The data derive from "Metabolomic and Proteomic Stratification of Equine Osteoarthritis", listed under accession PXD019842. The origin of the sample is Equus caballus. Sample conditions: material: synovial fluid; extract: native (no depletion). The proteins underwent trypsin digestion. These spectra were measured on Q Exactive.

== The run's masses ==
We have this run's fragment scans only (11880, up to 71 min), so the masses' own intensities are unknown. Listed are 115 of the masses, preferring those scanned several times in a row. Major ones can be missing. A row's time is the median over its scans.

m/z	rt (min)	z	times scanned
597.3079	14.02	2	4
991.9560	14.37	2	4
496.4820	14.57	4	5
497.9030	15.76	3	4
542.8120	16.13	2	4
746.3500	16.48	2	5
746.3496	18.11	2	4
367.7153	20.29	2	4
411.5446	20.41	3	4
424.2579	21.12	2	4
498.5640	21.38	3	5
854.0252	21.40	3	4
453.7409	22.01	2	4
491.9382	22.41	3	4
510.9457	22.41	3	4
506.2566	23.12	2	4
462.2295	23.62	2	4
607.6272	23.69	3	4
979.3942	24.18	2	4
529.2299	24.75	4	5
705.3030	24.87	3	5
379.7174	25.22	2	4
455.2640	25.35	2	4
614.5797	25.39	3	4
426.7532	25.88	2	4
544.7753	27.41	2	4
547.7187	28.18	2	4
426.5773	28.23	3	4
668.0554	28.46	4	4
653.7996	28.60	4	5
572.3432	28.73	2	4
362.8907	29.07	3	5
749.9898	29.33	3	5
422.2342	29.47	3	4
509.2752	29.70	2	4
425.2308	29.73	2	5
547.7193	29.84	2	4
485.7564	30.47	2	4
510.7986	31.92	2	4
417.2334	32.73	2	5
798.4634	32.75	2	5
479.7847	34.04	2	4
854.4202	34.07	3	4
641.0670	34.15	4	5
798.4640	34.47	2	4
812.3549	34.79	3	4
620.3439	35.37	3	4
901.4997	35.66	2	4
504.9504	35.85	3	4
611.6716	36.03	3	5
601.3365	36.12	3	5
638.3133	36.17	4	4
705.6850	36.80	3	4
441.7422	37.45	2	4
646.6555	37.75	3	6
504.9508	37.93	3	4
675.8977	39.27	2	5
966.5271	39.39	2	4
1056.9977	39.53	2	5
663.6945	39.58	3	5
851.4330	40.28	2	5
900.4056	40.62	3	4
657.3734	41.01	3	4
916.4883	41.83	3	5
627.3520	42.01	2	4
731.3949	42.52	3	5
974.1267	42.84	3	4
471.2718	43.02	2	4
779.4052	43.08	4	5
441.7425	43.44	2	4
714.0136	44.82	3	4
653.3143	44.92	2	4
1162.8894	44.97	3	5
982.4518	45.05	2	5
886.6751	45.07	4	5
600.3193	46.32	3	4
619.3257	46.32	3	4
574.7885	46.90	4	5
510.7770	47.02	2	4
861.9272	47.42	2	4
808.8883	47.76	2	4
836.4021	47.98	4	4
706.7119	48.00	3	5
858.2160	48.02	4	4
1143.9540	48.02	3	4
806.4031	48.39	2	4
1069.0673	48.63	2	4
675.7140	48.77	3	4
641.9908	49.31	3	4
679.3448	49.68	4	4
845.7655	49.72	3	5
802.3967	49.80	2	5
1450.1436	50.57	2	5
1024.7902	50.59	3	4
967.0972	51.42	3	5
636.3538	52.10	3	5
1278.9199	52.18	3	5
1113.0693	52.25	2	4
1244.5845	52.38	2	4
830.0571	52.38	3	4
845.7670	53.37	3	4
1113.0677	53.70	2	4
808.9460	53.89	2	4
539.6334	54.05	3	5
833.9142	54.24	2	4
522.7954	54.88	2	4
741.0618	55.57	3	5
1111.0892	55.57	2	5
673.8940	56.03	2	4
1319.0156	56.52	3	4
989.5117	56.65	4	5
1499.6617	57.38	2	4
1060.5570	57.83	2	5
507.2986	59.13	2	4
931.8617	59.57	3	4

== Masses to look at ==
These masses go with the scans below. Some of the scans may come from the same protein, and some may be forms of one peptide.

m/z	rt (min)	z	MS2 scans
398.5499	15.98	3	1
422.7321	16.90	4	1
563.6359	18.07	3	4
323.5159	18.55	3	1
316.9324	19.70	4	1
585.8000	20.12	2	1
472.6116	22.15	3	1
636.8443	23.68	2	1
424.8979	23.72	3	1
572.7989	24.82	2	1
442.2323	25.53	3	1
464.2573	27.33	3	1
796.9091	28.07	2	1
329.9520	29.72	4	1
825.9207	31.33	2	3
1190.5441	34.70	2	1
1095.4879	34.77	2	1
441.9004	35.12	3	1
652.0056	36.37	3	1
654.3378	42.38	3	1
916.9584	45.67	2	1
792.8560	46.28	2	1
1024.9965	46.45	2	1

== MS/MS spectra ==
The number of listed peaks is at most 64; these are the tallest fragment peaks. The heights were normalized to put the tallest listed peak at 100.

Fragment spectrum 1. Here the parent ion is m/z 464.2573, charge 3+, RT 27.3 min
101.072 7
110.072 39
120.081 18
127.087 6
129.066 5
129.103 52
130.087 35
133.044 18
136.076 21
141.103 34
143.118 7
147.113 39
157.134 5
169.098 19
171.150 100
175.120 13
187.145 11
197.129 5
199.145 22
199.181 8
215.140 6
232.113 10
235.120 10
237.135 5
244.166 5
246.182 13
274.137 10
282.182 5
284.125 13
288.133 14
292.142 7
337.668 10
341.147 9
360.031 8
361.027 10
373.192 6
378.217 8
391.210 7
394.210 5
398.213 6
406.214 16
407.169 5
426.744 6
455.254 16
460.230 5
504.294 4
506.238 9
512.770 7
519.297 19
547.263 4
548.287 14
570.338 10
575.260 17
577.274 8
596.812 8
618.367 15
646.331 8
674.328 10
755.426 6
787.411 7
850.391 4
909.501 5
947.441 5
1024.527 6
Identified fragments:
* 110.072 = immonium H
* 129.103 = y1-H2O
* 130.087 = y1-NH3
* 133.044 = immonium C(cam)
* 141.103 = int. PA-CO
* 147.113 = y1
* 169.098 = int. PA
* 171.150 = a2
* 197.129 = int. VP
* 199.145 = b2
* 235.120 = int. PH
* 237.135 = int. HV
* 246.182 = y2
* 284.125 = int. PAD
* 292.142 = int. GPH
* 341.147 = int. PADG
* 373.192 = int. VIC[+57.0215]
* 378.217 = y6++
* 391.210 = int. GPHV
* 398.213 = y11+++
* 406.214 = y3
* 407.169 = int. DGPH
* 426.744 = y7++
* 455.254 = y8++
* 512.770 = y9++
* 519.297 = y4
* 548.287 = y10++
* 575.260 = int. PADGPH
* 596.812 = y11++
* 618.367 = y5
* 755.426 = y6
* 909.501 = y8
* 1024.527 = y9
Assignment: VVPADGPHVIC[+57.0215]VK
Certainty: 0.99
Lower-ranked matches: n/a
From: Serotransferrin (TF, A0A5F5PPA5)

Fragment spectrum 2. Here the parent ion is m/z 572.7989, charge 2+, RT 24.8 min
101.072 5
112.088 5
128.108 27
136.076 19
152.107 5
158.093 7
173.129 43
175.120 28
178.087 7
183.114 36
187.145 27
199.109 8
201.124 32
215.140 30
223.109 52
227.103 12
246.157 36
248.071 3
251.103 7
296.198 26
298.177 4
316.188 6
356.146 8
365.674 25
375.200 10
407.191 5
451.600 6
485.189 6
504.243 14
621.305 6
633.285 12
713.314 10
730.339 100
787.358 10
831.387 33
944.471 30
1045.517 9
Identified fragments:
* 112.088 = immonium R-NH3
* 158.093 = y1-NH3
* 173.129 = a2
* 175.120 = y1
* 183.114 = b2-H2O
* 187.145 = int. TL-CO
* 199.109 = int. TP
* 201.124 = b2
* 215.140 = int. TL
* 227.103 = int. PE
* 246.157 = y2
* 296.198 = b3-H2O
* 298.177 = int. TLT-H2O
* 316.188 = int. TLT
* 356.146 = int. PEE
* 365.674 = y6++
* 375.200 = y3
* 407.191 = y7-H2O++
* 485.189 = int. PEEE
* 504.243 = y4
* 633.285 = y5
* 713.314 = y6-NH3
* 730.339 = y6
* 831.387 = y7
* 944.471 = y8
* 1045.517 = y9
Assignment: VTLTPEEEAR
Certainty: 0.99
Lower-ranked matches: n/a
From: L-lactate dehydrogenase (LDHA, A0A9L0S7B8)

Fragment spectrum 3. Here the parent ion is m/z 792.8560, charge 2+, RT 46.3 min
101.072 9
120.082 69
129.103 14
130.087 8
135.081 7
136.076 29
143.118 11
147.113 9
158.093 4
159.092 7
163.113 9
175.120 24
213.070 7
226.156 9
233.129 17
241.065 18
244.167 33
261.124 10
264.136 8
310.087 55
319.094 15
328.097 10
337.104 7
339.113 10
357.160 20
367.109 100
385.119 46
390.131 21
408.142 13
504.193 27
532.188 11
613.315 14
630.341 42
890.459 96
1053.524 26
Identified fragments:
* 101.072 = immonium Q
* 120.082 = immonium F
* 136.076 = immonium Y
* 158.093 = y1-NH3
* 175.120 = y1
* 213.070 = a2
* 233.129 = int. YP-CO
* 241.065 = b2
* 261.124 = int. YP
* 310.087 = b3-H2O
* 328.097 = b3
* 357.160 = int. PMQ
* 367.109 = b4-H2O
* 385.119 = b4
* 504.193 = a5
* 532.188 = b5
* 613.315 = y5-NH3
* 630.341 = y5
* 890.459 = y7
* 1053.524 = y8
Assignment: C[+39.9949]PSGFYPYPMQVR
Certainty: 0.75
Lower-ranked matches: n/a
From: Complement factor B (CFB, A0A3Q2IDD2), if the peptide is right

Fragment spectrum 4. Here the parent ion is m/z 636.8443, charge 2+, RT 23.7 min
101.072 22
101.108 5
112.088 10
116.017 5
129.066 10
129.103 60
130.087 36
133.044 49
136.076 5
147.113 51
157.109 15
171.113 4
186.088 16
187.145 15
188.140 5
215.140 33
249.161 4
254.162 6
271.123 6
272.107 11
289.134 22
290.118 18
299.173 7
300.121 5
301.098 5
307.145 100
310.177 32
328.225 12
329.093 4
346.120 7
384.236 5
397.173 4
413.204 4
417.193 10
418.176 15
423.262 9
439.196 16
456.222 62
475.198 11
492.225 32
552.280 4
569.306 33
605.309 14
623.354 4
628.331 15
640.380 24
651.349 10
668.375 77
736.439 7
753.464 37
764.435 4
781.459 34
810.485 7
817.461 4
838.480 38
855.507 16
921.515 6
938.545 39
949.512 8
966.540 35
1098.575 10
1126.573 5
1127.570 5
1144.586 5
Identified fragments:
* 101.072 = immonium Q
* 101.108 = immonium K
* 112.088 = immonium R-NH3
* 129.103 = y1-H2O
* 130.087 = y1-NH3
* 133.044 = immonium C(cam)
* 147.113 = y1
* 171.113 = int. IG
* 186.088 = int. GQ
* 254.162 = b2
* 289.134 = y2-H2O
* 290.118 = y2-NH3
* 299.173 = int. IGQ
* 300.121 = int. PSD
* 307.145 = y2
* 346.120 = int. GQC[+57.0215]
* 413.204 = int. PSDI
* 417.193 = y3-H2O
* 418.176 = y3-NH3
* 439.196 = b4-NH3
* 456.222 = b4
* 475.198 = y4-NH3
* 492.225 = y4
* 552.280 = b5-NH3
* 569.306 = b5
* 605.309 = y5
* 628.331 = precursor-NH3++
* 640.380 = a6
* 651.349 = b6-NH3
* 668.375 = b6
* 753.464 = a7
* 764.435 = b7-NH3
* 781.459 = b7
* 810.485 = a8
* 817.461 = y7
* 838.480 = b8
* 938.545 = a9
* 949.512 = b9-NH3
* 966.540 = b9
* 1098.575 = y10-H2O
* 1126.573 = b10
* 1127.570 = b10 isotope
Assignment: RPSDIVIGQC[+57.0215]K
Certainty: 0.99
Lower-ranked matches: n/a
From: Histidine-rich glycoprotein (hrg, A0A915VF08)

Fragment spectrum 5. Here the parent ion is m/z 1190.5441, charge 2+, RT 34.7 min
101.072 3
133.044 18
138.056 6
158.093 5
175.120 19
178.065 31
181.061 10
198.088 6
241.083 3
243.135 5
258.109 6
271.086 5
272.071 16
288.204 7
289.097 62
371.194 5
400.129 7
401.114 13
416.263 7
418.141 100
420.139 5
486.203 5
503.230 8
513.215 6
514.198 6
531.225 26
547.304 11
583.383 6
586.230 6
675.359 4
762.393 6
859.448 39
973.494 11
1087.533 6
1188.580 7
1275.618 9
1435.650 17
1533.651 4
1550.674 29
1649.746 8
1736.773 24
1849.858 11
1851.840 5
Identified fragments:
* 101.072 = immonium Q
* 133.044 = a1
* 158.093 = y1-NH3
* 175.120 = y1
* 243.135 = int. EI
* 258.109 = int. QE
* 271.086 = b2-H2O
* 272.071 = b2-NH3
* 288.204 = y2
* 289.097 = b2
* 371.194 = int. QEI
* 400.129 = b3-H2O
* 401.114 = b3-NH3
* 416.263 = y3
* 418.141 = b3
* 503.230 = a4
* 513.215 = b4-H2O
* 514.198 = b4-NH3
* 531.225 = b4
* 547.304 = y4
* 675.359 = y5
* 762.393 = y6
* 859.448 = y7
* 973.494 = y8
* 1087.533 = y9
* 1188.580 = y10
* 1275.618 = y11
* 1435.650 = y12
* 1533.651 = y13-NH3
* 1550.674 = y13
* 1649.746 = y14
* 1736.773 = y15
* 1849.858 = y16
Assignment: C[+57.0215]QEILSVDC[+57.0215]STNNPSQMQLR
Certainty: 0.99
Lower-ranked matches: n/a
From: Clusterin (CLU, Q29482)

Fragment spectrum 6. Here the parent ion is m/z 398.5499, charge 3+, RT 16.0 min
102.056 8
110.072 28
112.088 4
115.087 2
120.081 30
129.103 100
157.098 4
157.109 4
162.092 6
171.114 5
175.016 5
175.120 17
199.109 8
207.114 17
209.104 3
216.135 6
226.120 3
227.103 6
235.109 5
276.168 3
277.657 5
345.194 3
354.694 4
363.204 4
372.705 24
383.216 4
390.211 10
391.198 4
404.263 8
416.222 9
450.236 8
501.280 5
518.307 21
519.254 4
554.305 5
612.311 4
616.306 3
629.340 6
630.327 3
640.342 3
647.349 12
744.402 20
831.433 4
Identified fragments:
* 102.056 = immonium E
* 112.088 = immonium R-NH3
* 120.081 = immonium F
* 129.103 = y1-H2O
* 199.109 = b2-NH3
* 216.135 = b2
* 345.194 = b3-H2O
* 363.204 = b3
* 372.705 = y6++
* 404.263 = y3
* 416.222 = y7++
* 450.236 = b4
* 501.280 = y4-NH3
* 518.307 = y4
* 629.340 = y5-H2O
* 630.327 = y5-NH3
* 647.349 = y5
* 744.402 = y6
* 831.433 = y7
Assignment: SKFSPENTRK
Certainty: 0.99
Lower-ranked matches: n/a
From: Antithrombin-III (SERPINC1, A0A9L0S3J2)

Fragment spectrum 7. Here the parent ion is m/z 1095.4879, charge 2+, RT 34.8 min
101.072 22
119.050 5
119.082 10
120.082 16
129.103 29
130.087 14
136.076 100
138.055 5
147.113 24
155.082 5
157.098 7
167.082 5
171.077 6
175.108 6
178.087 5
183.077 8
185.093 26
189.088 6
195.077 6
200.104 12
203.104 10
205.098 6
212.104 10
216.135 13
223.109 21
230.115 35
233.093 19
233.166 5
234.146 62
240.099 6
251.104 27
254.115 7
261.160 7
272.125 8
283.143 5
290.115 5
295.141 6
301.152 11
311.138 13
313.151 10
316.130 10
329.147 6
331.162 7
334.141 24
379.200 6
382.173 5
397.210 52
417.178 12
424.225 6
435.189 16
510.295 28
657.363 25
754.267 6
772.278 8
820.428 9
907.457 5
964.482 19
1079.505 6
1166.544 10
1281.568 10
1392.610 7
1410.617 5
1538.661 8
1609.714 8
Identified fragments:
* 101.072 = immonium Q
* 120.082 = immonium F
* 129.103 = y1-H2O
* 130.087 = y1-NH3
* 136.076 = immonium Y
* 147.113 = y1
* 171.077 = int. ST-H2O
* 175.108 = int. TT-CO
* 185.093 = int. TT-H2O
* 189.088 = int. ST
* 200.104 = int. QA
* 203.104 = int. TT
* 212.104 = int. TQ-H2O
* 216.135 = y2-H2O
* 223.109 = a2
* 230.115 = int. TQ
* 233.093 = b2-H2O
* 233.166 = int. FL-CO
* 234.146 = y2
* 251.104 = b2
* 261.160 = int. FL
* 283.143 = int. YF-CO
* 301.152 = int. TQA
* 311.138 = int. YF
* 313.151 = int. TTQ-H2O
* 329.147 = int. AQQ[+0.9840]
* 331.162 = int. TTQ
* 334.141 = b3-H2O
* 379.200 = y3-H2O
* 397.210 = y3
* 424.225 = int. YFL
* 435.189 = b4-H2O
* 510.295 = y4
* 657.363 = y5
* 820.428 = y6
* 907.457 = y7
* 964.482 = y8
* 1079.505 = y9
* 1166.544 = y10
* 1281.568 = y11
* 1392.610 = y12-H2O
* 1410.617 = y12
* 1538.661 = y13
* 1609.714 = y14
Assignment: YSTTQAQQ[+0.9840]DSDGSYFLYSK
Certainty: 0.85
Lower-ranked matches: YSTTQAQ[+0.9840]QDSDGSYFLYSK (confidence 0.10)
From: Immunoglobulin heavy constant mu (IGHM, A0A3Q2I9S7)

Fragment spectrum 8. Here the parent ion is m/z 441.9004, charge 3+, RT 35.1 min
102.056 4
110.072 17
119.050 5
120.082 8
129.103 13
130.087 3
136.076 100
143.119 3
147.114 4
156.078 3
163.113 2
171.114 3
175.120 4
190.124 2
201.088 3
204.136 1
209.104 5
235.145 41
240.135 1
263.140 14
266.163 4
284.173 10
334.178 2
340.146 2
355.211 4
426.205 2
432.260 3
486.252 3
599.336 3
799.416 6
Identified fragments:
* 102.056 = immonium E
* 110.072 = immonium H
* 129.103 = y1-H2O
* 130.087 = y1-NH3
* 136.076 = immonium Y
* 143.119 = int. VA-CO
* 147.114 = y1
* 171.114 = int. VA
* 201.088 = int. AE
* 209.104 = int. AH
* 235.145 = a2
* 263.140 = b2
* 266.163 = y2-H2O
* 284.173 = y2
* 334.178 = int. YVA
* 340.146 = int. MAH
* 355.211 = y3
* 426.205 = b3
* 486.252 = y4
* 599.336 = y5
* 799.416 = y7
Assignment: YVYVAELMAHK
Certainty: 0.99
Lower-ranked matches: n/a
From: Paraoxonase (PON1, F7DTV1)

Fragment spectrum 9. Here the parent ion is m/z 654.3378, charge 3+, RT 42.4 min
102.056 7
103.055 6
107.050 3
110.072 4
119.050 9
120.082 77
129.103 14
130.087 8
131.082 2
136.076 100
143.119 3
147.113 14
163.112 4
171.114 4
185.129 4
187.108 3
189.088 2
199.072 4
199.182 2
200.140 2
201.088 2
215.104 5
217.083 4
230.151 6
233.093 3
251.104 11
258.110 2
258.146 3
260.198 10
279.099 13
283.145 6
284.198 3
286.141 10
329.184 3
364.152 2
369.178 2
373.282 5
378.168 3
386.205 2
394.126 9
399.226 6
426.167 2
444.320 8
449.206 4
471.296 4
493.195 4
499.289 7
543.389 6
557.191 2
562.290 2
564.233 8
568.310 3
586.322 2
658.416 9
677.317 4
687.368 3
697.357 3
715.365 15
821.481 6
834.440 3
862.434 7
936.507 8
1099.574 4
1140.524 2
Identified fragments:
* 102.056 = immonium E
* 120.082 = immonium F
* 129.103 = y1-H2O
* 130.087 = y1-NH3
* 136.076 = immonium Y
* 143.119 = int. GI-CO
* 147.113 = y1
* 171.114 = int. GI
* 185.129 = int. AL
* 187.108 = int. DV-CO
* 189.088 = int. SE-CO
* 199.072 = int. SE-H2O
* 200.140 = b2
* 201.088 = int. AE
* 215.104 = int. DV
* 217.083 = int. SE
* 251.104 = int. YD-CO
* 258.110 = int. AEG
* 258.146 = int. GIS
* 260.198 = y2
* 279.099 = int. YD
* 284.198 = int. VAL
* 286.141 = int. DVA
* 329.184 = b3
* 364.152 = int. SEF
* 369.178 = b4-NH3
* 373.282 = y3
* 378.168 = int. YDV
* 386.205 = b4
* 394.126 = int. DYD
* 399.226 = int. DVAL
* 426.167 = int. FYD
* 444.320 = y4
* 449.206 = int. YDVA
* 471.296 = a5
* 493.195 = int. DYDV
* 499.289 = b5
* 543.389 = y5
* 557.191 = int. YDYD
* 568.310 = b6-H2O
* 586.322 = b6
* 658.416 = y6
* 687.368 = a7
* 697.357 = b7-H2O
* 715.365 = b7
* 821.481 = y7
* 834.440 = a8
* 862.434 = b8
* 936.507 = y8
* 1099.574 = y9
* 1140.524 = b10
Assignment: KAEGISEFYDYDVALIK
Certainty: 0.99
Lower-ranked matches: n/a
From: Complement factor B (CFB, A0A3Q2IDD2)

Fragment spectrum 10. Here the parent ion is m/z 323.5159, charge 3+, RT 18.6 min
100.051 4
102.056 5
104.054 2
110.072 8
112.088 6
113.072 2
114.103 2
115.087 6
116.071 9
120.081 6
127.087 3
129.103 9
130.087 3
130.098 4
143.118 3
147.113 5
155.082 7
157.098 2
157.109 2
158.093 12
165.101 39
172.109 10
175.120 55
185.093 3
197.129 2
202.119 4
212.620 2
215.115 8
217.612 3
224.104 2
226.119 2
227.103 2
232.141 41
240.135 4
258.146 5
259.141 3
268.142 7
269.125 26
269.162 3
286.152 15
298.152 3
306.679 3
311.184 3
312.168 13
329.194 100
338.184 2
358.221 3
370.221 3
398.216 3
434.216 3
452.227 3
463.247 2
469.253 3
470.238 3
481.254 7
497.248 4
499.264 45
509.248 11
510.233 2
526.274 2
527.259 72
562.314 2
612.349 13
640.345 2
Identified fragments:
* 102.056 = a1
* 112.088 = immonium R-NH3
* 127.087 = int. PG-CO
* 155.082 = int. PG
* 157.098 = int. PS-CO
* 157.109 = y1-H2O
* 158.093 = y1-NH3
* 165.101 = y3++
* 175.120 = y1
* 185.093 = int. PS
* 215.115 = y2-NH3
* 232.141 = y2
* 240.135 = int. SGI-H2O
* 258.146 = int. SGI
* 268.142 = b2-H2O
* 269.125 = b2-NH3
* 286.152 = b2
* 311.184 = y3-H2O
* 312.168 = y3-NH3
* 329.194 = y3
* 398.216 = int. RPSG
* 452.227 = b4-H2O
* 470.238 = b4
* 499.264 = a5
* 509.248 = b5-H2O
* 510.233 = b5-NH3
* 527.259 = b5
* 612.349 = a6
* 640.345 = b6
Assignment: ERPSGIPGR
Certainty: 0.99
Lower-ranked matches: n/a
From: Ig-like domain-containing protein (A0A3Q2I2H1)

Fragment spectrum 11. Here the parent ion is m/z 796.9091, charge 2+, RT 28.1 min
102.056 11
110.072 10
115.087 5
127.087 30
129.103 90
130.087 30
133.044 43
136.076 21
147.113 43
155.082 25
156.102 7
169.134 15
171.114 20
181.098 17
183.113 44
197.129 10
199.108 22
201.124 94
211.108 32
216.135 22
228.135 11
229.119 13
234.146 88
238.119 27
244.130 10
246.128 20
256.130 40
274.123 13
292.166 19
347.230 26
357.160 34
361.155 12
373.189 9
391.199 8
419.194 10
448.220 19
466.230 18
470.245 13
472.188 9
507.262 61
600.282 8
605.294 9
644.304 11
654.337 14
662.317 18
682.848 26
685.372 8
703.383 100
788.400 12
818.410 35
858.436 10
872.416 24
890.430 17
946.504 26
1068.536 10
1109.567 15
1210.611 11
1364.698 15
Identified fragments:
* 102.056 = a1
* 127.087 = int. GP-CO
* 129.103 = y1-H2O
* 130.087 = y1-NH3
* 133.044 = immonium C(cam)
* 136.076 = immonium Y
* 147.113 = y1
* 155.082 = int. GP
* 169.134 = int. PV-CO
* 171.114 = int. PT-CO
* 181.098 = int. PT-H2O
* 197.129 = int. PV
* 199.108 = int. PT
* 201.124 = a2
* 211.108 = b2-H2O
* 216.135 = y2-H2O
* 229.119 = b2
* 234.146 = y2
* 238.119 = int. GPT-H2O
* 244.130 = int. KD
* 246.128 = int. C[+57.0215]L-CO
* 256.130 = int. GPT
* 274.123 = int. C[+57.0215]L
* 292.166 = int. YK
* 347.230 = y3
* 357.160 = int. PVC[+57.0215]
* 361.155 = int. C[+57.0215]LS
* 373.189 = int. VC[+57.0215]L
* 419.194 = int. GPTY
* 466.230 = b5-H2O
* 470.245 = int. PVC[+57.0215]L
* 472.188 = int. DPVC[+57.0215]
* 507.262 = y4
* 605.294 = int. PTYKD
* 654.337 = y11++
* 682.848 = y12++
* 685.372 = y6-H2O
* 703.383 = y6
* 818.410 = y7
* 872.416 = b8-H2O
* 890.430 = b8
* 946.504 = y8
* 1068.536 = b10-H2O
* 1109.567 = y9
* 1210.611 = y10
* 1364.698 = y12
Assignment: EVGPTYKDPVC[+57.0215]LSK
Certainty: 0.99
Lower-ranked matches: n/a
From: Ceruloplasmin (CP, F6PQ46)

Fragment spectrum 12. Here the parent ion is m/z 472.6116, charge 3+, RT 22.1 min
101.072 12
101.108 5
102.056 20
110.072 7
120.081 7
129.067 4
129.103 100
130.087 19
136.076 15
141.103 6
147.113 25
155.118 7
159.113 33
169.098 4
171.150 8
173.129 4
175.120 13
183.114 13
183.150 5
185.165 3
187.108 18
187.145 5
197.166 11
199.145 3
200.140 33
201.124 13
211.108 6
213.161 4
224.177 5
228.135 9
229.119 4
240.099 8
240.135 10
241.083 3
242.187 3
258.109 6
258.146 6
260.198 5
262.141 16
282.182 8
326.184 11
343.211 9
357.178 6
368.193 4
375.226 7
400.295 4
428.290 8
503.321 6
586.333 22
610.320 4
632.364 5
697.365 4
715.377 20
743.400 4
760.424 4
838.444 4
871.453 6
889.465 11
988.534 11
Identified fragments:
* 101.072 = immonium Q
* 101.108 = a1
* 102.056 = immonium E
* 129.103 = y1-H2O
* 130.087 = y1-NH3
* 147.113 = y1
* 224.177 = b2-H2O
* 242.187 = b2
* 262.141 = y2
* 357.178 = int. VEQ
* 375.226 = y3
* 400.295 = a4
* 428.290 = b4
* 503.321 = y4
* 632.364 = y5
* 743.400 = y6-NH3
* 760.424 = y6
* 871.453 = y7-H2O
* 889.465 = y7
* 988.534 = y8
Assignment: KLSVVEQEKIDK
Certainty: 0.99
Lower-ranked matches: n/a
From: phosphopyruvate hydratase (ENO1, A0A3Q2IEM4)

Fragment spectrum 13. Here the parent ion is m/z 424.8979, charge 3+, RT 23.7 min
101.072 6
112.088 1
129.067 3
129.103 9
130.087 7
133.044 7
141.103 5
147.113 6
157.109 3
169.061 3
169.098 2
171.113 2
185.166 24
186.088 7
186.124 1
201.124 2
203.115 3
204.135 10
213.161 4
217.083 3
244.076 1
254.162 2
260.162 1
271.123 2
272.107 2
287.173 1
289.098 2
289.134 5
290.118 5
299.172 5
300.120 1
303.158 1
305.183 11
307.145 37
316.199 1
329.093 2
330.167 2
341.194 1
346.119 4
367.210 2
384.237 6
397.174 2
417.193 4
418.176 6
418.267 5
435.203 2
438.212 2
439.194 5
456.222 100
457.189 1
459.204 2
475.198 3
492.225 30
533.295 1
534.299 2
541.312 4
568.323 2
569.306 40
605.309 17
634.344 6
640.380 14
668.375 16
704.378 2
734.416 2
The same neutral mass as scan 4, at another charge and at about the same time. Recurring here: that scan's b2, b4, b5, b6, y1, y2, y4 and y5.
Identified fragments:
* 101.072 = immonium Q
* 112.088 = immonium R-NH3
* 129.103 = y1-H2O
* 130.087 = y1-NH3
* 133.044 = immonium C(cam)
* 147.113 = y1
* 171.113 = int. IG
* 185.166 = int. IV-CO
* 186.088 = int. GQ
* 213.161 = int. IV
* 254.162 = b2
* 289.098 = int. QC[+57.0215]
* 289.134 = y2-H2O
* 290.118 = y2-NH3
* 299.172 = int. IGQ
* 300.120 = int. PSD
* 303.158 = y5++
* 307.145 = y2
* 341.194 = b3
* 346.119 = int. GQC[+57.0215]
* 417.193 = y3-H2O
* 418.176 = y3-NH3
* 435.203 = y3
* 438.212 = b4-H2O
* 439.194 = b4-NH3
* 456.222 = b4
* 459.204 = int. IGQC[+57.0215]
* 475.198 = y4-NH3
* 492.225 = y4
* 541.312 = a5
* 569.306 = b5
* 605.309 = y5
* 640.380 = a6
* 668.375 = b6
* 704.378 = y6
Assignment: RPSDIVIGQC[+57.0215]K
Certainty: 0.99
Lower-ranked matches: n/a
From: Histidine-rich glycoprotein (hrg, A0A915VF08)

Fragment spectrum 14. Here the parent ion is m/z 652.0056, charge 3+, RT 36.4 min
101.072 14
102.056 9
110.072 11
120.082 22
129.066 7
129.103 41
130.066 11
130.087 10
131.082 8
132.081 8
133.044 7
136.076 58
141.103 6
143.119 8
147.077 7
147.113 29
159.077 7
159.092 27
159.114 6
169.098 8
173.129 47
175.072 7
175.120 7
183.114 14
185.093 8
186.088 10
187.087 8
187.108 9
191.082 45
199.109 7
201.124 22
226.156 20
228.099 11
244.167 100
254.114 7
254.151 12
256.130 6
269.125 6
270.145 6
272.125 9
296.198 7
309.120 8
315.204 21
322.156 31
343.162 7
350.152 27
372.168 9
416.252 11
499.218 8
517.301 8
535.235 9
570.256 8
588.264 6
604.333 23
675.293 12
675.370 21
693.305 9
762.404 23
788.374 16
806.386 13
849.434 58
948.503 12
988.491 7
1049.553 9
Identified fragments:
* 101.072 = immonium Q
* 129.103 = y1-H2O
* 130.087 = y1-NH3
* 131.082 = int. GT-CO
* 136.076 = immonium Y
* 141.103 = int. AP-CO
* 147.077 = int. SS-CO
* 147.113 = y1
* 159.077 = int. GT
* 159.092 = immonium W
* 159.114 = int. VS-CO
* 169.098 = int. AP
* 173.129 = int. VT-CO
* 175.072 = int. SS
* 183.114 = int. VT-H2O
* 186.088 = int. GQ
* 187.108 = int. VS
* 201.124 = int. VT
* 226.156 = y2-H2O
* 244.167 = y2
* 270.145 = int. TAP
* 315.204 = y3
* 322.156 = a2
* 350.152 = b2
* 372.168 = int. WGQ
* 416.252 = y4
* 517.301 = y5
* 535.235 = b4
* 604.333 = y6
* 675.293 = b6-H2O
* 675.370 = y7
* 693.305 = b6
* 762.404 = y8
* 788.374 = b7-H2O
* 806.386 = b7
* 849.434 = y9
* 948.503 = y10
* 988.491 = b9-H2O
* 1049.553 = y11
Assignment: YWGQGTLVTVSSASTTAPK
Certainty: 0.99
Lower-ranked matches: n/a
From: Immunoglobulin heavy constant mu (IGHM, A0A5F5PLA4)

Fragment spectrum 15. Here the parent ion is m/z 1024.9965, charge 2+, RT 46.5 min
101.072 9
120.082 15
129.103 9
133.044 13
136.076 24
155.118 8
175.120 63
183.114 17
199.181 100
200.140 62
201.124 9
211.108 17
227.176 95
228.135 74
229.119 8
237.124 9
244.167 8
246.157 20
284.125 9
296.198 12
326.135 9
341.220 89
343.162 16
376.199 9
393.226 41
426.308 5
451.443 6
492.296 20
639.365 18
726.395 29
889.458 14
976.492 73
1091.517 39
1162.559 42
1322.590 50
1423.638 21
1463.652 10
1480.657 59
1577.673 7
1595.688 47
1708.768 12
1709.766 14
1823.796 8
Identified fragments:
* 120.082 = immonium F
* 133.044 = immonium C(cam)
* 136.076 = immonium Y
* 175.120 = y1
* 199.181 = a2
* 200.140 = int. LN-CO
* 201.124 = int. LD-CO
* 227.176 = b2
* 228.135 = int. LN
* 229.119 = int. LD
* 246.157 = y2
* 341.220 = b3
* 343.162 = int. NLD
* 376.199 = y3-NH3
* 393.226 = y3
* 492.296 = y4
* 639.365 = y5
* 726.395 = y6
* 889.458 = y7
* 976.492 = y8
* 1091.517 = y9
* 1162.559 = y10
* 1322.590 = y11
* 1423.638 = y12
* 1480.657 = y13
* 1577.673 = y14-H2O
* 1595.688 = y14
* 1708.768 = y15
* 1709.766 = y15 isotope
Assignment: LLNLDGTC[+57.0215]ADSYSFVFAR
Certainty: 0.99
Lower-ranked matches: n/a
From: Retinol-binding protein 4 (RBP4, Q28369)

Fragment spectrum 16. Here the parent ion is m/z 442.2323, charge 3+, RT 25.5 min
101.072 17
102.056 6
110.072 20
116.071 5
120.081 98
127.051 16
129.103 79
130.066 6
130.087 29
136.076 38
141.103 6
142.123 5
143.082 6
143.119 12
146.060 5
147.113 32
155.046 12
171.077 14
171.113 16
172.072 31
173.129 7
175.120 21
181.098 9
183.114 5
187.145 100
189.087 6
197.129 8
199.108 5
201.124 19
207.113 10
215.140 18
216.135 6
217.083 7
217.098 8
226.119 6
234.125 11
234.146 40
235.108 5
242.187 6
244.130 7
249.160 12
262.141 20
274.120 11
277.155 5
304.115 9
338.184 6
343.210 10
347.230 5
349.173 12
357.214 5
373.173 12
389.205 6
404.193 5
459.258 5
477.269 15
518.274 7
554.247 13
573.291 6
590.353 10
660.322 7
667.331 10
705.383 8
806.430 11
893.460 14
Identified fragments:
* 120.081 = immonium F
* 129.103 = y1-H2O
* 130.087 = y1-NH3
* 143.119 = a2
* 147.113 = y1
* 171.113 = b2
* 216.135 = y2-H2O
* 234.146 = y2
* 304.115 = int. STD
* 349.173 = y3
* 357.214 = int. DIK
* 459.258 = y4-H2O
* 477.269 = y4
* 590.353 = y5
* 705.383 = y6
* 806.430 = y7
* 893.460 = y8
Assignment: IGNFSTDIKDSK
Certainty: 0.99
Lower-ranked matches: n/a
From: a variant or close relative of Lymphocyte cytosolic protein 1 (LCP1, A0A5F5Q0H5)

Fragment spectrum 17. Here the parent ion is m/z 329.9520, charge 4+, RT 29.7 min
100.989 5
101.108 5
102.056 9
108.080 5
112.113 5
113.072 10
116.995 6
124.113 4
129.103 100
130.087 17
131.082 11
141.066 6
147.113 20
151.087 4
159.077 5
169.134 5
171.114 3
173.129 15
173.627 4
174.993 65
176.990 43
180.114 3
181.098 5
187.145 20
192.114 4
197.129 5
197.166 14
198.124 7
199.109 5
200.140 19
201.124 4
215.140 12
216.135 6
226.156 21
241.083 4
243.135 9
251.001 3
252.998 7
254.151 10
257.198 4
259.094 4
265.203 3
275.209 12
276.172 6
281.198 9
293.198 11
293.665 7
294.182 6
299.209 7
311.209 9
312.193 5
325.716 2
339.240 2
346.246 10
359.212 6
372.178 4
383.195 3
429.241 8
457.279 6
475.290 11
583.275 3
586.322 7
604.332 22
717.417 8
Identified fragments:
* 101.108 = a1
* 102.056 = immonium E
* 129.103 = y1-H2O
* 130.087 = y1-NH3
* 147.113 = y1
* 173.627 = y3++
* 198.124 = b2-H2O
* 199.109 = b2-NH3
* 216.135 = b2
* 257.198 = y2-H2O
* 275.209 = y2
* 276.172 = y10++++
* 293.665 = y5-H2O++
* 311.209 = b3-H2O
* 312.193 = b3-NH3
* 346.246 = y3
* 359.212 = y6++
* 372.178 = int. LEE
* 429.241 = y8-H2O++
* 457.279 = y4-H2O
* 475.290 = y4
* 586.322 = y5-H2O
* 604.332 = y5
* 717.417 = y6
Assignment: KSLLGTLEEAKK
Certainty: 0.99
Lower-ranked matches: n/a
From: Clusterin (CLU, Q29482)

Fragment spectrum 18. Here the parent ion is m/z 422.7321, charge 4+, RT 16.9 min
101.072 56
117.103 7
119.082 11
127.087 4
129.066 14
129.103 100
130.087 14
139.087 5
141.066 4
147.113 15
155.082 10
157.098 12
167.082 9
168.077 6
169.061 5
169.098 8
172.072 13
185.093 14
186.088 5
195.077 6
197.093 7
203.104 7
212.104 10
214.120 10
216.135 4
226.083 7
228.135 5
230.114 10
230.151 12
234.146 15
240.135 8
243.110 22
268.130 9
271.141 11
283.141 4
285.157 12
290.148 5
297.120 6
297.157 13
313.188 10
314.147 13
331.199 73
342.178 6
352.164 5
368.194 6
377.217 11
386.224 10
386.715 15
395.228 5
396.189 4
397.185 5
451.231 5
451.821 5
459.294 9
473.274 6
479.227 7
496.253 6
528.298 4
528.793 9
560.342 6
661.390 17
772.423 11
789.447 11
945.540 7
Identified fragments:
* 101.072 = immonium Q
* 129.066 = int. GA
* 129.103 = y1-H2O
* 130.087 = y1-NH3
* 147.113 = y1
* 157.098 = y3-H2O++
* 167.082 = int. PS-H2O
* 172.072 = int. NG
* 185.093 = int. PS
* 186.088 = int. QG
* 197.093 = b2-NH3
* 203.104 = int. TT
* 212.104 = int. TQ-H2O
* 214.120 = b2
* 216.135 = y2-H2O
* 228.135 = int. VQ
* 230.114 = int. TQ
* 230.151 = y4++
* 234.146 = y2
* 243.110 = int. NGA
* 271.141 = b3
* 285.157 = int. QGV
* 313.188 = y3-H2O
* 314.147 = int. NGAA
* 331.199 = y3
* 342.178 = b4
* 386.224 = y7-H2O++
* 386.715 = y7-NH3++
* 395.228 = y7++
* 396.189 = b5-NH3
* 459.294 = y4
* 473.274 = y9++
* 496.253 = b6-H2O
* 528.298 = y10-H2O++
* 528.793 = y10-NH3++
* 560.342 = y5
* 661.390 = y6
* 772.423 = y7-NH3
* 789.447 = y7
* 945.540 = y9
Assignment: VNGAATTQGVQTTKPSK
Certainty: 0.99
Lower-ranked matches: n/a
From: Immmunoglobulin lambda light chain variable region (IGL, A0A0A1E981)

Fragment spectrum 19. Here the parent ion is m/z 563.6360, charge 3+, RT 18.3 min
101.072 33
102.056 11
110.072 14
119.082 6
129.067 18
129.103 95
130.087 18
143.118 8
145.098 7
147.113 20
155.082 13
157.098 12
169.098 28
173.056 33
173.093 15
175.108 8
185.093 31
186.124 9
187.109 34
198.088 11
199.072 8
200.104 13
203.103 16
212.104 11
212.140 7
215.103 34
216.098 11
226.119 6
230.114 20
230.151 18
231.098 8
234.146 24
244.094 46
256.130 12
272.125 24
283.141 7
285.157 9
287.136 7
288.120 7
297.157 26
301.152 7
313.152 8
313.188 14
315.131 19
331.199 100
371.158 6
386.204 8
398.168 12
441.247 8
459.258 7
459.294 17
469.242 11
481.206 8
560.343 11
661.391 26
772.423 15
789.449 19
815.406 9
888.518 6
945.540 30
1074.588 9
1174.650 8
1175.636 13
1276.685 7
Relative to scan 18, this peptide measures about 0.99 Da heavier. The peaks in common include that scan's y2, y3, y4, y4++, y5, y6, y7 and y9. Moved by the same mass: scan 18's b2 to 215.103, b3 to 272.125.
Identified fragments:
* 101.072 = immonium Q
* 129.103 = y1-H2O
* 130.087 = y1-NH3
* 147.113 = y1
* 157.098 = y3-H2O++
* 187.109 = a2
* 200.104 = int. GAA
* 215.103 = b2
* 230.151 = y4++
* 234.146 = y2
* 244.094 = int. N[+0.9840]GA
* 272.125 = b3
* 285.157 = int. QGV
* 287.136 = int. TQG
* 301.152 = int. GAAT
* 313.188 = y3-H2O
* 315.131 = int. N[+0.9840]GAA
* 331.199 = y3
* 386.204 = int. TQGV
* 459.258 = int. QTTK
* 459.294 = y4
* 560.343 = y5
* 661.391 = y6
* 772.423 = y7-NH3
* 789.449 = y7
* 888.518 = y8
* 945.540 = y9
* 1174.650 = y11
Assignment: VN[+0.9840]GAATTQGVQTTKPSK
Certainty: 0.98
Lower-ranked matches: n/a
From: Immmunoglobulin lambda light chain variable region (IGL, A0A0A1E981)

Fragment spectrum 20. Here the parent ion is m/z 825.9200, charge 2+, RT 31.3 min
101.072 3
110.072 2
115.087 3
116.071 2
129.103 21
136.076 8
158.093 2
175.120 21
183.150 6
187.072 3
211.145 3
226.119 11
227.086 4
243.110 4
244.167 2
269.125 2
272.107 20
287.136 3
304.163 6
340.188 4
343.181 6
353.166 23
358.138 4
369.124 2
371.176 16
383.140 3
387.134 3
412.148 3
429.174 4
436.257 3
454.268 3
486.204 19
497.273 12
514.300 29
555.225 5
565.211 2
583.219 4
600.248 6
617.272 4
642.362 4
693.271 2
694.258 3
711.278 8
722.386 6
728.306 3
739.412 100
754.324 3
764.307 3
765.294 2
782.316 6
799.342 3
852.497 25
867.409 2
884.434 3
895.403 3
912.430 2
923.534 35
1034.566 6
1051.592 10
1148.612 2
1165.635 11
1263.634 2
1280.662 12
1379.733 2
Identified fragments: none
Assignment: no peptide assigned

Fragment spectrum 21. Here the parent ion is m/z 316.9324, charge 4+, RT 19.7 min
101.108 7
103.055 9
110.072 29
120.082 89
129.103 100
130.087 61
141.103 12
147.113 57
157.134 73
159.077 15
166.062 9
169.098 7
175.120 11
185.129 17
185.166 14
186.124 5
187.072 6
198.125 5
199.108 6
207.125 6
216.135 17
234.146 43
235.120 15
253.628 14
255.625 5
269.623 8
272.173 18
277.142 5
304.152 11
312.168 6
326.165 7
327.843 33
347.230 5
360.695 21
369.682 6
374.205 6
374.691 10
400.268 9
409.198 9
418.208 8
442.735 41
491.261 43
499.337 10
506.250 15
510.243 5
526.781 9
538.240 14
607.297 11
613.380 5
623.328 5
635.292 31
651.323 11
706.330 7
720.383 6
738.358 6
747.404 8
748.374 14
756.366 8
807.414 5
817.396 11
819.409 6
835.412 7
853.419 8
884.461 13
Identified fragments:
* 101.108 = immonium K
* 110.072 = immonium H
* 129.103 = y1-H2O
* 130.087 = y1-NH3
* 147.113 = y1
* 185.166 = a2
* 216.135 = y2-H2O
* 234.146 = y2
* 327.843 = y8+++
* 347.230 = y3
* 374.205 = y6++
* 409.198 = int. HRD
* 442.735 = y7++
* 491.261 = y8++
* 506.250 = int. PHRD
* 526.781 = y9++
* 538.240 = int. HRDE
* 635.292 = int. PHRDE
* 747.404 = y6
* 748.374 = int. PHRDEL
* 884.461 = y7
Assignment: VLAPHRDELSK
Certainty: 0.99
Lower-ranked matches: n/a
From: Immunoglobulin heavy constant mu (IGHM, A0A5F5PLA4)

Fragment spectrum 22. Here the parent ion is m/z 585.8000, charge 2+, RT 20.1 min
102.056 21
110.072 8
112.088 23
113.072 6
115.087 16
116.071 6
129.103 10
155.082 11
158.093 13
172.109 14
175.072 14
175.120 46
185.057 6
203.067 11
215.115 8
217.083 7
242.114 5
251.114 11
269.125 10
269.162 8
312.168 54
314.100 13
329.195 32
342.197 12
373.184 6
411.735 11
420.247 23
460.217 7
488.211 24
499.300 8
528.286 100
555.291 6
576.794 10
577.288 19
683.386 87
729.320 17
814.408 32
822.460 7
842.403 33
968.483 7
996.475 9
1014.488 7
Compared with scan 10, this peptide measures about 202.06 Da heavier. Shared peaks include scan 10's y1 and y3. Shifted by that mass: scan 10's b2 to 488.211 (b4 here), b5 to 729.320 (b7 here), b6 to 842.403 (b8 here).
Identified fragments:
* 102.056 = immonium E
* 112.088 = immonium R-NH3
* 155.082 = int. PG
* 158.093 = y1-NH3
* 175.072 = a2
* 175.120 = y1
* 185.057 = b2-H2O
* 203.067 = b2
* 215.115 = y2-NH3
* 217.083 = int. SE
* 242.114 = int. PSG
* 312.168 = y3-NH3
* 314.100 = b3-H2O
* 329.195 = y3
* 342.197 = y7++
* 373.184 = int. SER
* 411.735 = y8-NH3++
* 420.247 = y8++
* 460.217 = a4
* 488.211 = b4
* 499.300 = y5
* 528.286 = y10++
* 576.794 = precursor-H2O++
* 577.288 = precursor-NH3++
* 683.386 = y7
* 729.320 = b7
* 814.408 = a8
* 822.460 = y8-NH3
* 842.403 = b8
* 968.483 = a10
* 996.475 = b10
Assignment: DSERPSGIPGR
Certainty: 0.99
Lower-ranked matches: n/a
From: Ig-like domain-containing protein (A0A3Q2I2H1)

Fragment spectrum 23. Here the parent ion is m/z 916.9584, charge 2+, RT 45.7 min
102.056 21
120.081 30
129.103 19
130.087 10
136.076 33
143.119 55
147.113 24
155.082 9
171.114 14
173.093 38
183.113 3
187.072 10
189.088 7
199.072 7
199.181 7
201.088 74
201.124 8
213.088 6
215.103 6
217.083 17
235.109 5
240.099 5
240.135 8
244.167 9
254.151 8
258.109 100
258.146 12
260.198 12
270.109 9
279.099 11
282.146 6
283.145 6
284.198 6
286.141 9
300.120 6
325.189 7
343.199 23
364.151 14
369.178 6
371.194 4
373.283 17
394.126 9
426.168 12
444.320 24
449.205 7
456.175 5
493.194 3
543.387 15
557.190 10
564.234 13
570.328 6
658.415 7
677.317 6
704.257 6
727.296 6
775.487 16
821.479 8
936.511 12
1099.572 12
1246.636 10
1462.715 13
Relative to scan 9, the neutral mass is about 128.09 Da lighter. Recurring here: scan 9's y2, y3, y4, y5, y6, y7, y8 and y9. Moved by the same mass: scan 9's b3 to 201.088 (b2 here), b4 to 258.109 (b3 here), b5 to 371.194 (b4 here).
Identified fragments:
* 102.056 = immonium E
* 120.081 = immonium F
* 129.103 = y1-H2O
* 130.087 = y1-NH3
* 136.076 = immonium Y
* 143.119 = int. GI-CO
* 147.113 = y1
* 171.114 = int. GI
* 173.093 = a2
* 183.113 = int. IS-H2O
* 187.072 = int. EG
* 189.088 = int. SE-CO
* 199.072 = int. SE-H2O
* 201.088 = b2
* 201.124 = int. IS
* 215.103 = int. DV
* 217.083 = int. SE
* 240.099 = b3-H2O
* 240.135 = int. GIS-H2O
* 258.109 = b3
* 258.146 = int. GIS
* 260.198 = y2
* 279.099 = int. YD
* 284.198 = int. VAL
* 286.141 = int. DVA
* 343.199 = a4
* 364.151 = int. SEF
* 371.194 = b4
* 373.283 = y3
* 394.126 = int. DYD
* 426.168 = int. FYD
* 444.320 = y4
* 449.205 = int. YDVA
* 493.194 = int. DYDV
* 543.387 = y5
* 557.190 = int. YDYD
* 658.415 = y6
* 821.479 = y7
* 936.511 = y8
* 1099.572 = y9
* 1246.636 = y10
* 1462.715 = y12
Assignment: AEGISEFYDYDVALIK
Certainty: 0.99
Lower-ranked matches: n/a
From: Complement factor B (CFB, A0A3Q2IDD2)

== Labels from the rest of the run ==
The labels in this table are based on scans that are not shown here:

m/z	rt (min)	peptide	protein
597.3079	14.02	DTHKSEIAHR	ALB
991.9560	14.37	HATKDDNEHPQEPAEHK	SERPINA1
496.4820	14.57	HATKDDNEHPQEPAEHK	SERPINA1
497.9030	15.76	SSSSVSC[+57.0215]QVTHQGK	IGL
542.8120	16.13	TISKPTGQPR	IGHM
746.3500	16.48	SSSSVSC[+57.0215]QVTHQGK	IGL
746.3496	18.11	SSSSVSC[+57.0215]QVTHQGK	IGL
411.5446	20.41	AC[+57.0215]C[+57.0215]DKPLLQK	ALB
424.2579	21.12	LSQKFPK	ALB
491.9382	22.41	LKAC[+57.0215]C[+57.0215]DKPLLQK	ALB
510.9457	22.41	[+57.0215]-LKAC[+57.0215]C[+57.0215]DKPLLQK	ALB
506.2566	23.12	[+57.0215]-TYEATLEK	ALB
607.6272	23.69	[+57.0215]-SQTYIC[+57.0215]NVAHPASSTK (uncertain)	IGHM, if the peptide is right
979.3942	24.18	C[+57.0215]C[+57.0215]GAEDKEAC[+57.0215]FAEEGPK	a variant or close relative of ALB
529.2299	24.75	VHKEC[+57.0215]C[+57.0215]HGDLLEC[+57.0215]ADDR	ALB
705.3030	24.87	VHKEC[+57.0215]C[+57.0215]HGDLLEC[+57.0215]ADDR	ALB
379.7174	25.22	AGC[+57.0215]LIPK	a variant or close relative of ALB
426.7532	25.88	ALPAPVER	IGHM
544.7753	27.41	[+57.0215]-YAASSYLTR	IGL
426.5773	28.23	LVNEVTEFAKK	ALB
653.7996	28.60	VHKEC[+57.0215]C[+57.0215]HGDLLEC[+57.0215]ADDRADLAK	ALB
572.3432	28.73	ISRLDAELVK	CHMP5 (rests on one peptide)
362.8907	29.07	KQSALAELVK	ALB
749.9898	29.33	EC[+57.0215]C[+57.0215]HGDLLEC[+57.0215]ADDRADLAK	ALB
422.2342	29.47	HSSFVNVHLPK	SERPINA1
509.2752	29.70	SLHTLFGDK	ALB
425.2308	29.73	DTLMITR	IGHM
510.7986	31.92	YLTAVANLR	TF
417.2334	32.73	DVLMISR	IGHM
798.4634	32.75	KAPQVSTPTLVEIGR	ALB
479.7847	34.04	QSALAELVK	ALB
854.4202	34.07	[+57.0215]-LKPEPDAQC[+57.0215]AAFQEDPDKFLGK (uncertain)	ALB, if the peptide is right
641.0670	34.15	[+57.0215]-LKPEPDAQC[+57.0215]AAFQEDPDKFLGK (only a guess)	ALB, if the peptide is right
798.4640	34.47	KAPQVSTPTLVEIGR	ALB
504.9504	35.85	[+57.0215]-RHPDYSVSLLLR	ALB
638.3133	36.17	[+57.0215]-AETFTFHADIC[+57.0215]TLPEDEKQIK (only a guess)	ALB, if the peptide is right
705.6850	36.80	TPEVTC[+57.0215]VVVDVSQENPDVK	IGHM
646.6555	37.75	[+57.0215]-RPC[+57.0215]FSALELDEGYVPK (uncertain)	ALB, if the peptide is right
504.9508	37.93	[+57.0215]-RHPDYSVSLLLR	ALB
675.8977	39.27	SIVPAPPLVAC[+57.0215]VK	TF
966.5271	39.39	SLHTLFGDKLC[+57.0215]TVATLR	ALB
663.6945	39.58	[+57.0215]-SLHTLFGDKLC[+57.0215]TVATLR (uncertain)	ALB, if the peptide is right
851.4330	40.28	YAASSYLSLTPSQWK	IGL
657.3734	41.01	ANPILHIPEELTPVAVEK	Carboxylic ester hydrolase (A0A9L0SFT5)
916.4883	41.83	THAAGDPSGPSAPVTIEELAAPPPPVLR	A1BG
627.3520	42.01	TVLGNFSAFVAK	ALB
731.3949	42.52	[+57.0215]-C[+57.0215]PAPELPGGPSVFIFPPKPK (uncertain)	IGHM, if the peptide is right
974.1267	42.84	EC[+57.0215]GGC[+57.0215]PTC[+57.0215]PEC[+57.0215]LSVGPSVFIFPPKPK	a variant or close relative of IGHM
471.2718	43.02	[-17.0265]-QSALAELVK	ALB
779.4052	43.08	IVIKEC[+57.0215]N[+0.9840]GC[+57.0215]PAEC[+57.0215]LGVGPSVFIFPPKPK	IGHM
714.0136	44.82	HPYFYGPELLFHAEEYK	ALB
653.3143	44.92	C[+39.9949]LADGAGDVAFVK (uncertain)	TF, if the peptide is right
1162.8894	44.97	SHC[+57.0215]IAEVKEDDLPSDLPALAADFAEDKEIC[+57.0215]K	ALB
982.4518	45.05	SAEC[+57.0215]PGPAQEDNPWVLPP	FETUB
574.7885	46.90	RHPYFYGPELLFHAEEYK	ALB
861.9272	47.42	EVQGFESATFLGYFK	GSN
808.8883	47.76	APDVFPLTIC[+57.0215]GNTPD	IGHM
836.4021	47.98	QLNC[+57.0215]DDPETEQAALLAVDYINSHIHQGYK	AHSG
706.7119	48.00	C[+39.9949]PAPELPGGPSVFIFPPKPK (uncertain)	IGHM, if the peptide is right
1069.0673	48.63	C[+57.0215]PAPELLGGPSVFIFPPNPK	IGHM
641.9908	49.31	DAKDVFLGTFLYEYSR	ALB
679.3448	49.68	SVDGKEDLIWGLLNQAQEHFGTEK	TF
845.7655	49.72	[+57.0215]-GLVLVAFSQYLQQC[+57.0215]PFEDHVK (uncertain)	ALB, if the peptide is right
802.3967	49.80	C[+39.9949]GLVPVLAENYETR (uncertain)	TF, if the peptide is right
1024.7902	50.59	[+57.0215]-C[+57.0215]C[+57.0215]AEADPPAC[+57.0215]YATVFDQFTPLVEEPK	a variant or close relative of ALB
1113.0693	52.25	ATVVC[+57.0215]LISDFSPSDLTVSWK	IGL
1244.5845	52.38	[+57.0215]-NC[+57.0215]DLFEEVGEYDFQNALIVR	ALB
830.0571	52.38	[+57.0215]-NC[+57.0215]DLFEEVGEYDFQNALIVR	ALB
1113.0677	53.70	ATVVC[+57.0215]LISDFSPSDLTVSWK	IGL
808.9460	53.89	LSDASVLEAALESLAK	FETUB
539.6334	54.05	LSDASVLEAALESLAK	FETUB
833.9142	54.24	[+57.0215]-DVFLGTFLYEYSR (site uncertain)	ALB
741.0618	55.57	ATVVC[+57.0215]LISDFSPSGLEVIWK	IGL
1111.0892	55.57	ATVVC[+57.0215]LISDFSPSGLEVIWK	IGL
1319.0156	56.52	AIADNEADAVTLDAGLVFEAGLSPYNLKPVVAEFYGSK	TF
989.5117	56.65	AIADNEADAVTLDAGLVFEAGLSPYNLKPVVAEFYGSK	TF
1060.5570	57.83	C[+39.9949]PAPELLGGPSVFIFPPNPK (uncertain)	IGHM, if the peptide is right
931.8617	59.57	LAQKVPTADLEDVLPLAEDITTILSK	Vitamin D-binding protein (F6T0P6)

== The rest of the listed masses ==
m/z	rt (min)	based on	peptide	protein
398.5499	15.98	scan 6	SKFSPENTRK	SERPINC1
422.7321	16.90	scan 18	VNGAATTQGVQTTKPSK	IGL
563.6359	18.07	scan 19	VN[+0.9840]GAATTQGVQTTKPSK	IGL
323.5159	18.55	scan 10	ERPSGIPGR	Ig-like domain-containing protein (A0A3Q2I2H1)
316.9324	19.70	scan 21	VLAPHRDELSK	IGHM
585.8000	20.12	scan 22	DSERPSGIPGR	Ig-like domain-containing protein (A0A3Q2I2H1)
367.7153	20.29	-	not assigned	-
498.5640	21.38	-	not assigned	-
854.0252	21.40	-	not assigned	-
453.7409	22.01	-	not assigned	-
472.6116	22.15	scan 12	KLSVVEQEKIDK	ENO1
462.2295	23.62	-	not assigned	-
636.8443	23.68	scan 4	RPSDIVIGQC[+57.0215]K	hrg
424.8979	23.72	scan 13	RPSDIVIGQC[+57.0215]K	hrg
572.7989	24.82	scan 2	VTLTPEEEAR	LDHA
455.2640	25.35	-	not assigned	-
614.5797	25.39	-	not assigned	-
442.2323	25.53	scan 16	IGNFSTDIKDSK	a variant or close relative of LCP1
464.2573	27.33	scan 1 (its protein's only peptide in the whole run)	VVPADGPHVIC[+57.0215]VK	Serotransferrin (A0A5F5PPA5) (rests on one peptide)
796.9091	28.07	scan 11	EVGPTYKDPVC[+57.0215]LSK	Ceruloplasmin (F6PQ46)
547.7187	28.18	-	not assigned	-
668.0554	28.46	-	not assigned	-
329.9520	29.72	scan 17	KSLLGTLEEAKK	CLU
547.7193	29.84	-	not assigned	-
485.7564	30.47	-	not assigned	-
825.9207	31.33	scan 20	not assigned	-
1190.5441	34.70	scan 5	C[+57.0215]QEILSVDC[+57.0215]STNNPSQMQLR	CLU
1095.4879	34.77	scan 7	YSTTQAQQ[+0.9840]DSDGSYFLYSK (site uncertain)	IGHM
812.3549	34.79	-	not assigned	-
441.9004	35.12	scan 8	YVYVAELMAHK	PON1
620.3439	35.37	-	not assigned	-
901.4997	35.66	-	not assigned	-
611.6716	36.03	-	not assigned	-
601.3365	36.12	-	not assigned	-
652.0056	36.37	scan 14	YWGQGTLVTVSSASTTAPK	IGHM
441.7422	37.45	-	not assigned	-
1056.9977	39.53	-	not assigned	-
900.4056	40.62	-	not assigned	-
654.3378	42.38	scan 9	KAEGISEFYDYDVALIK	CFB
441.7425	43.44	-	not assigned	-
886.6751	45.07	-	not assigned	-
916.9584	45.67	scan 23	AEGISEFYDYDVALIK	CFB
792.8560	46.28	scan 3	C[+39.9949]PSGFYPYPMQVR (uncertain)	CFB, if the peptide is right
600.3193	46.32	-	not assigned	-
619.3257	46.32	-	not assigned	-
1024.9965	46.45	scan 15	LLNLDGTC[+57.0215]ADSYSFVFAR	RBP4
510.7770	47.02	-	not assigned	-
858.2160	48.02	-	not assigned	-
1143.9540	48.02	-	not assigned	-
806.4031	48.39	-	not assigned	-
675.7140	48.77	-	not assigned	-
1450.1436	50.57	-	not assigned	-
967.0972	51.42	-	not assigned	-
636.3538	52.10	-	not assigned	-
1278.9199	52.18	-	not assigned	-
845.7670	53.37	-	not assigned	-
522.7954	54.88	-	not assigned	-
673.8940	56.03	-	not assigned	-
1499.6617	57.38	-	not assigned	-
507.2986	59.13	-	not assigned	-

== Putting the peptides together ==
- Scans 5 and 17: 2 peptides of Clusterin (CLU, Q29482). These scans cover residues 67-78 and 305-324 of its 449 residues.
- Scans 9 and 23: 2 peptides of Complement factor B (CFB, A0A3Q2IDD2). These scans cover residues 565-581 of its 768 residues. Scan 3 may belong here too.
- Scans 10 and 22: 2 peptides of Ig-like domain-containing protein (A0A3Q2I2H1). These scans cover residues 50-60 of its 100 residues.
- Scans 14 and 21: 2 peptides of Immunoglobulin heavy constant mu (IGHM, A0A5F5PLA4). These scans cover residues 119-137 and 357-367 of its 525 residues.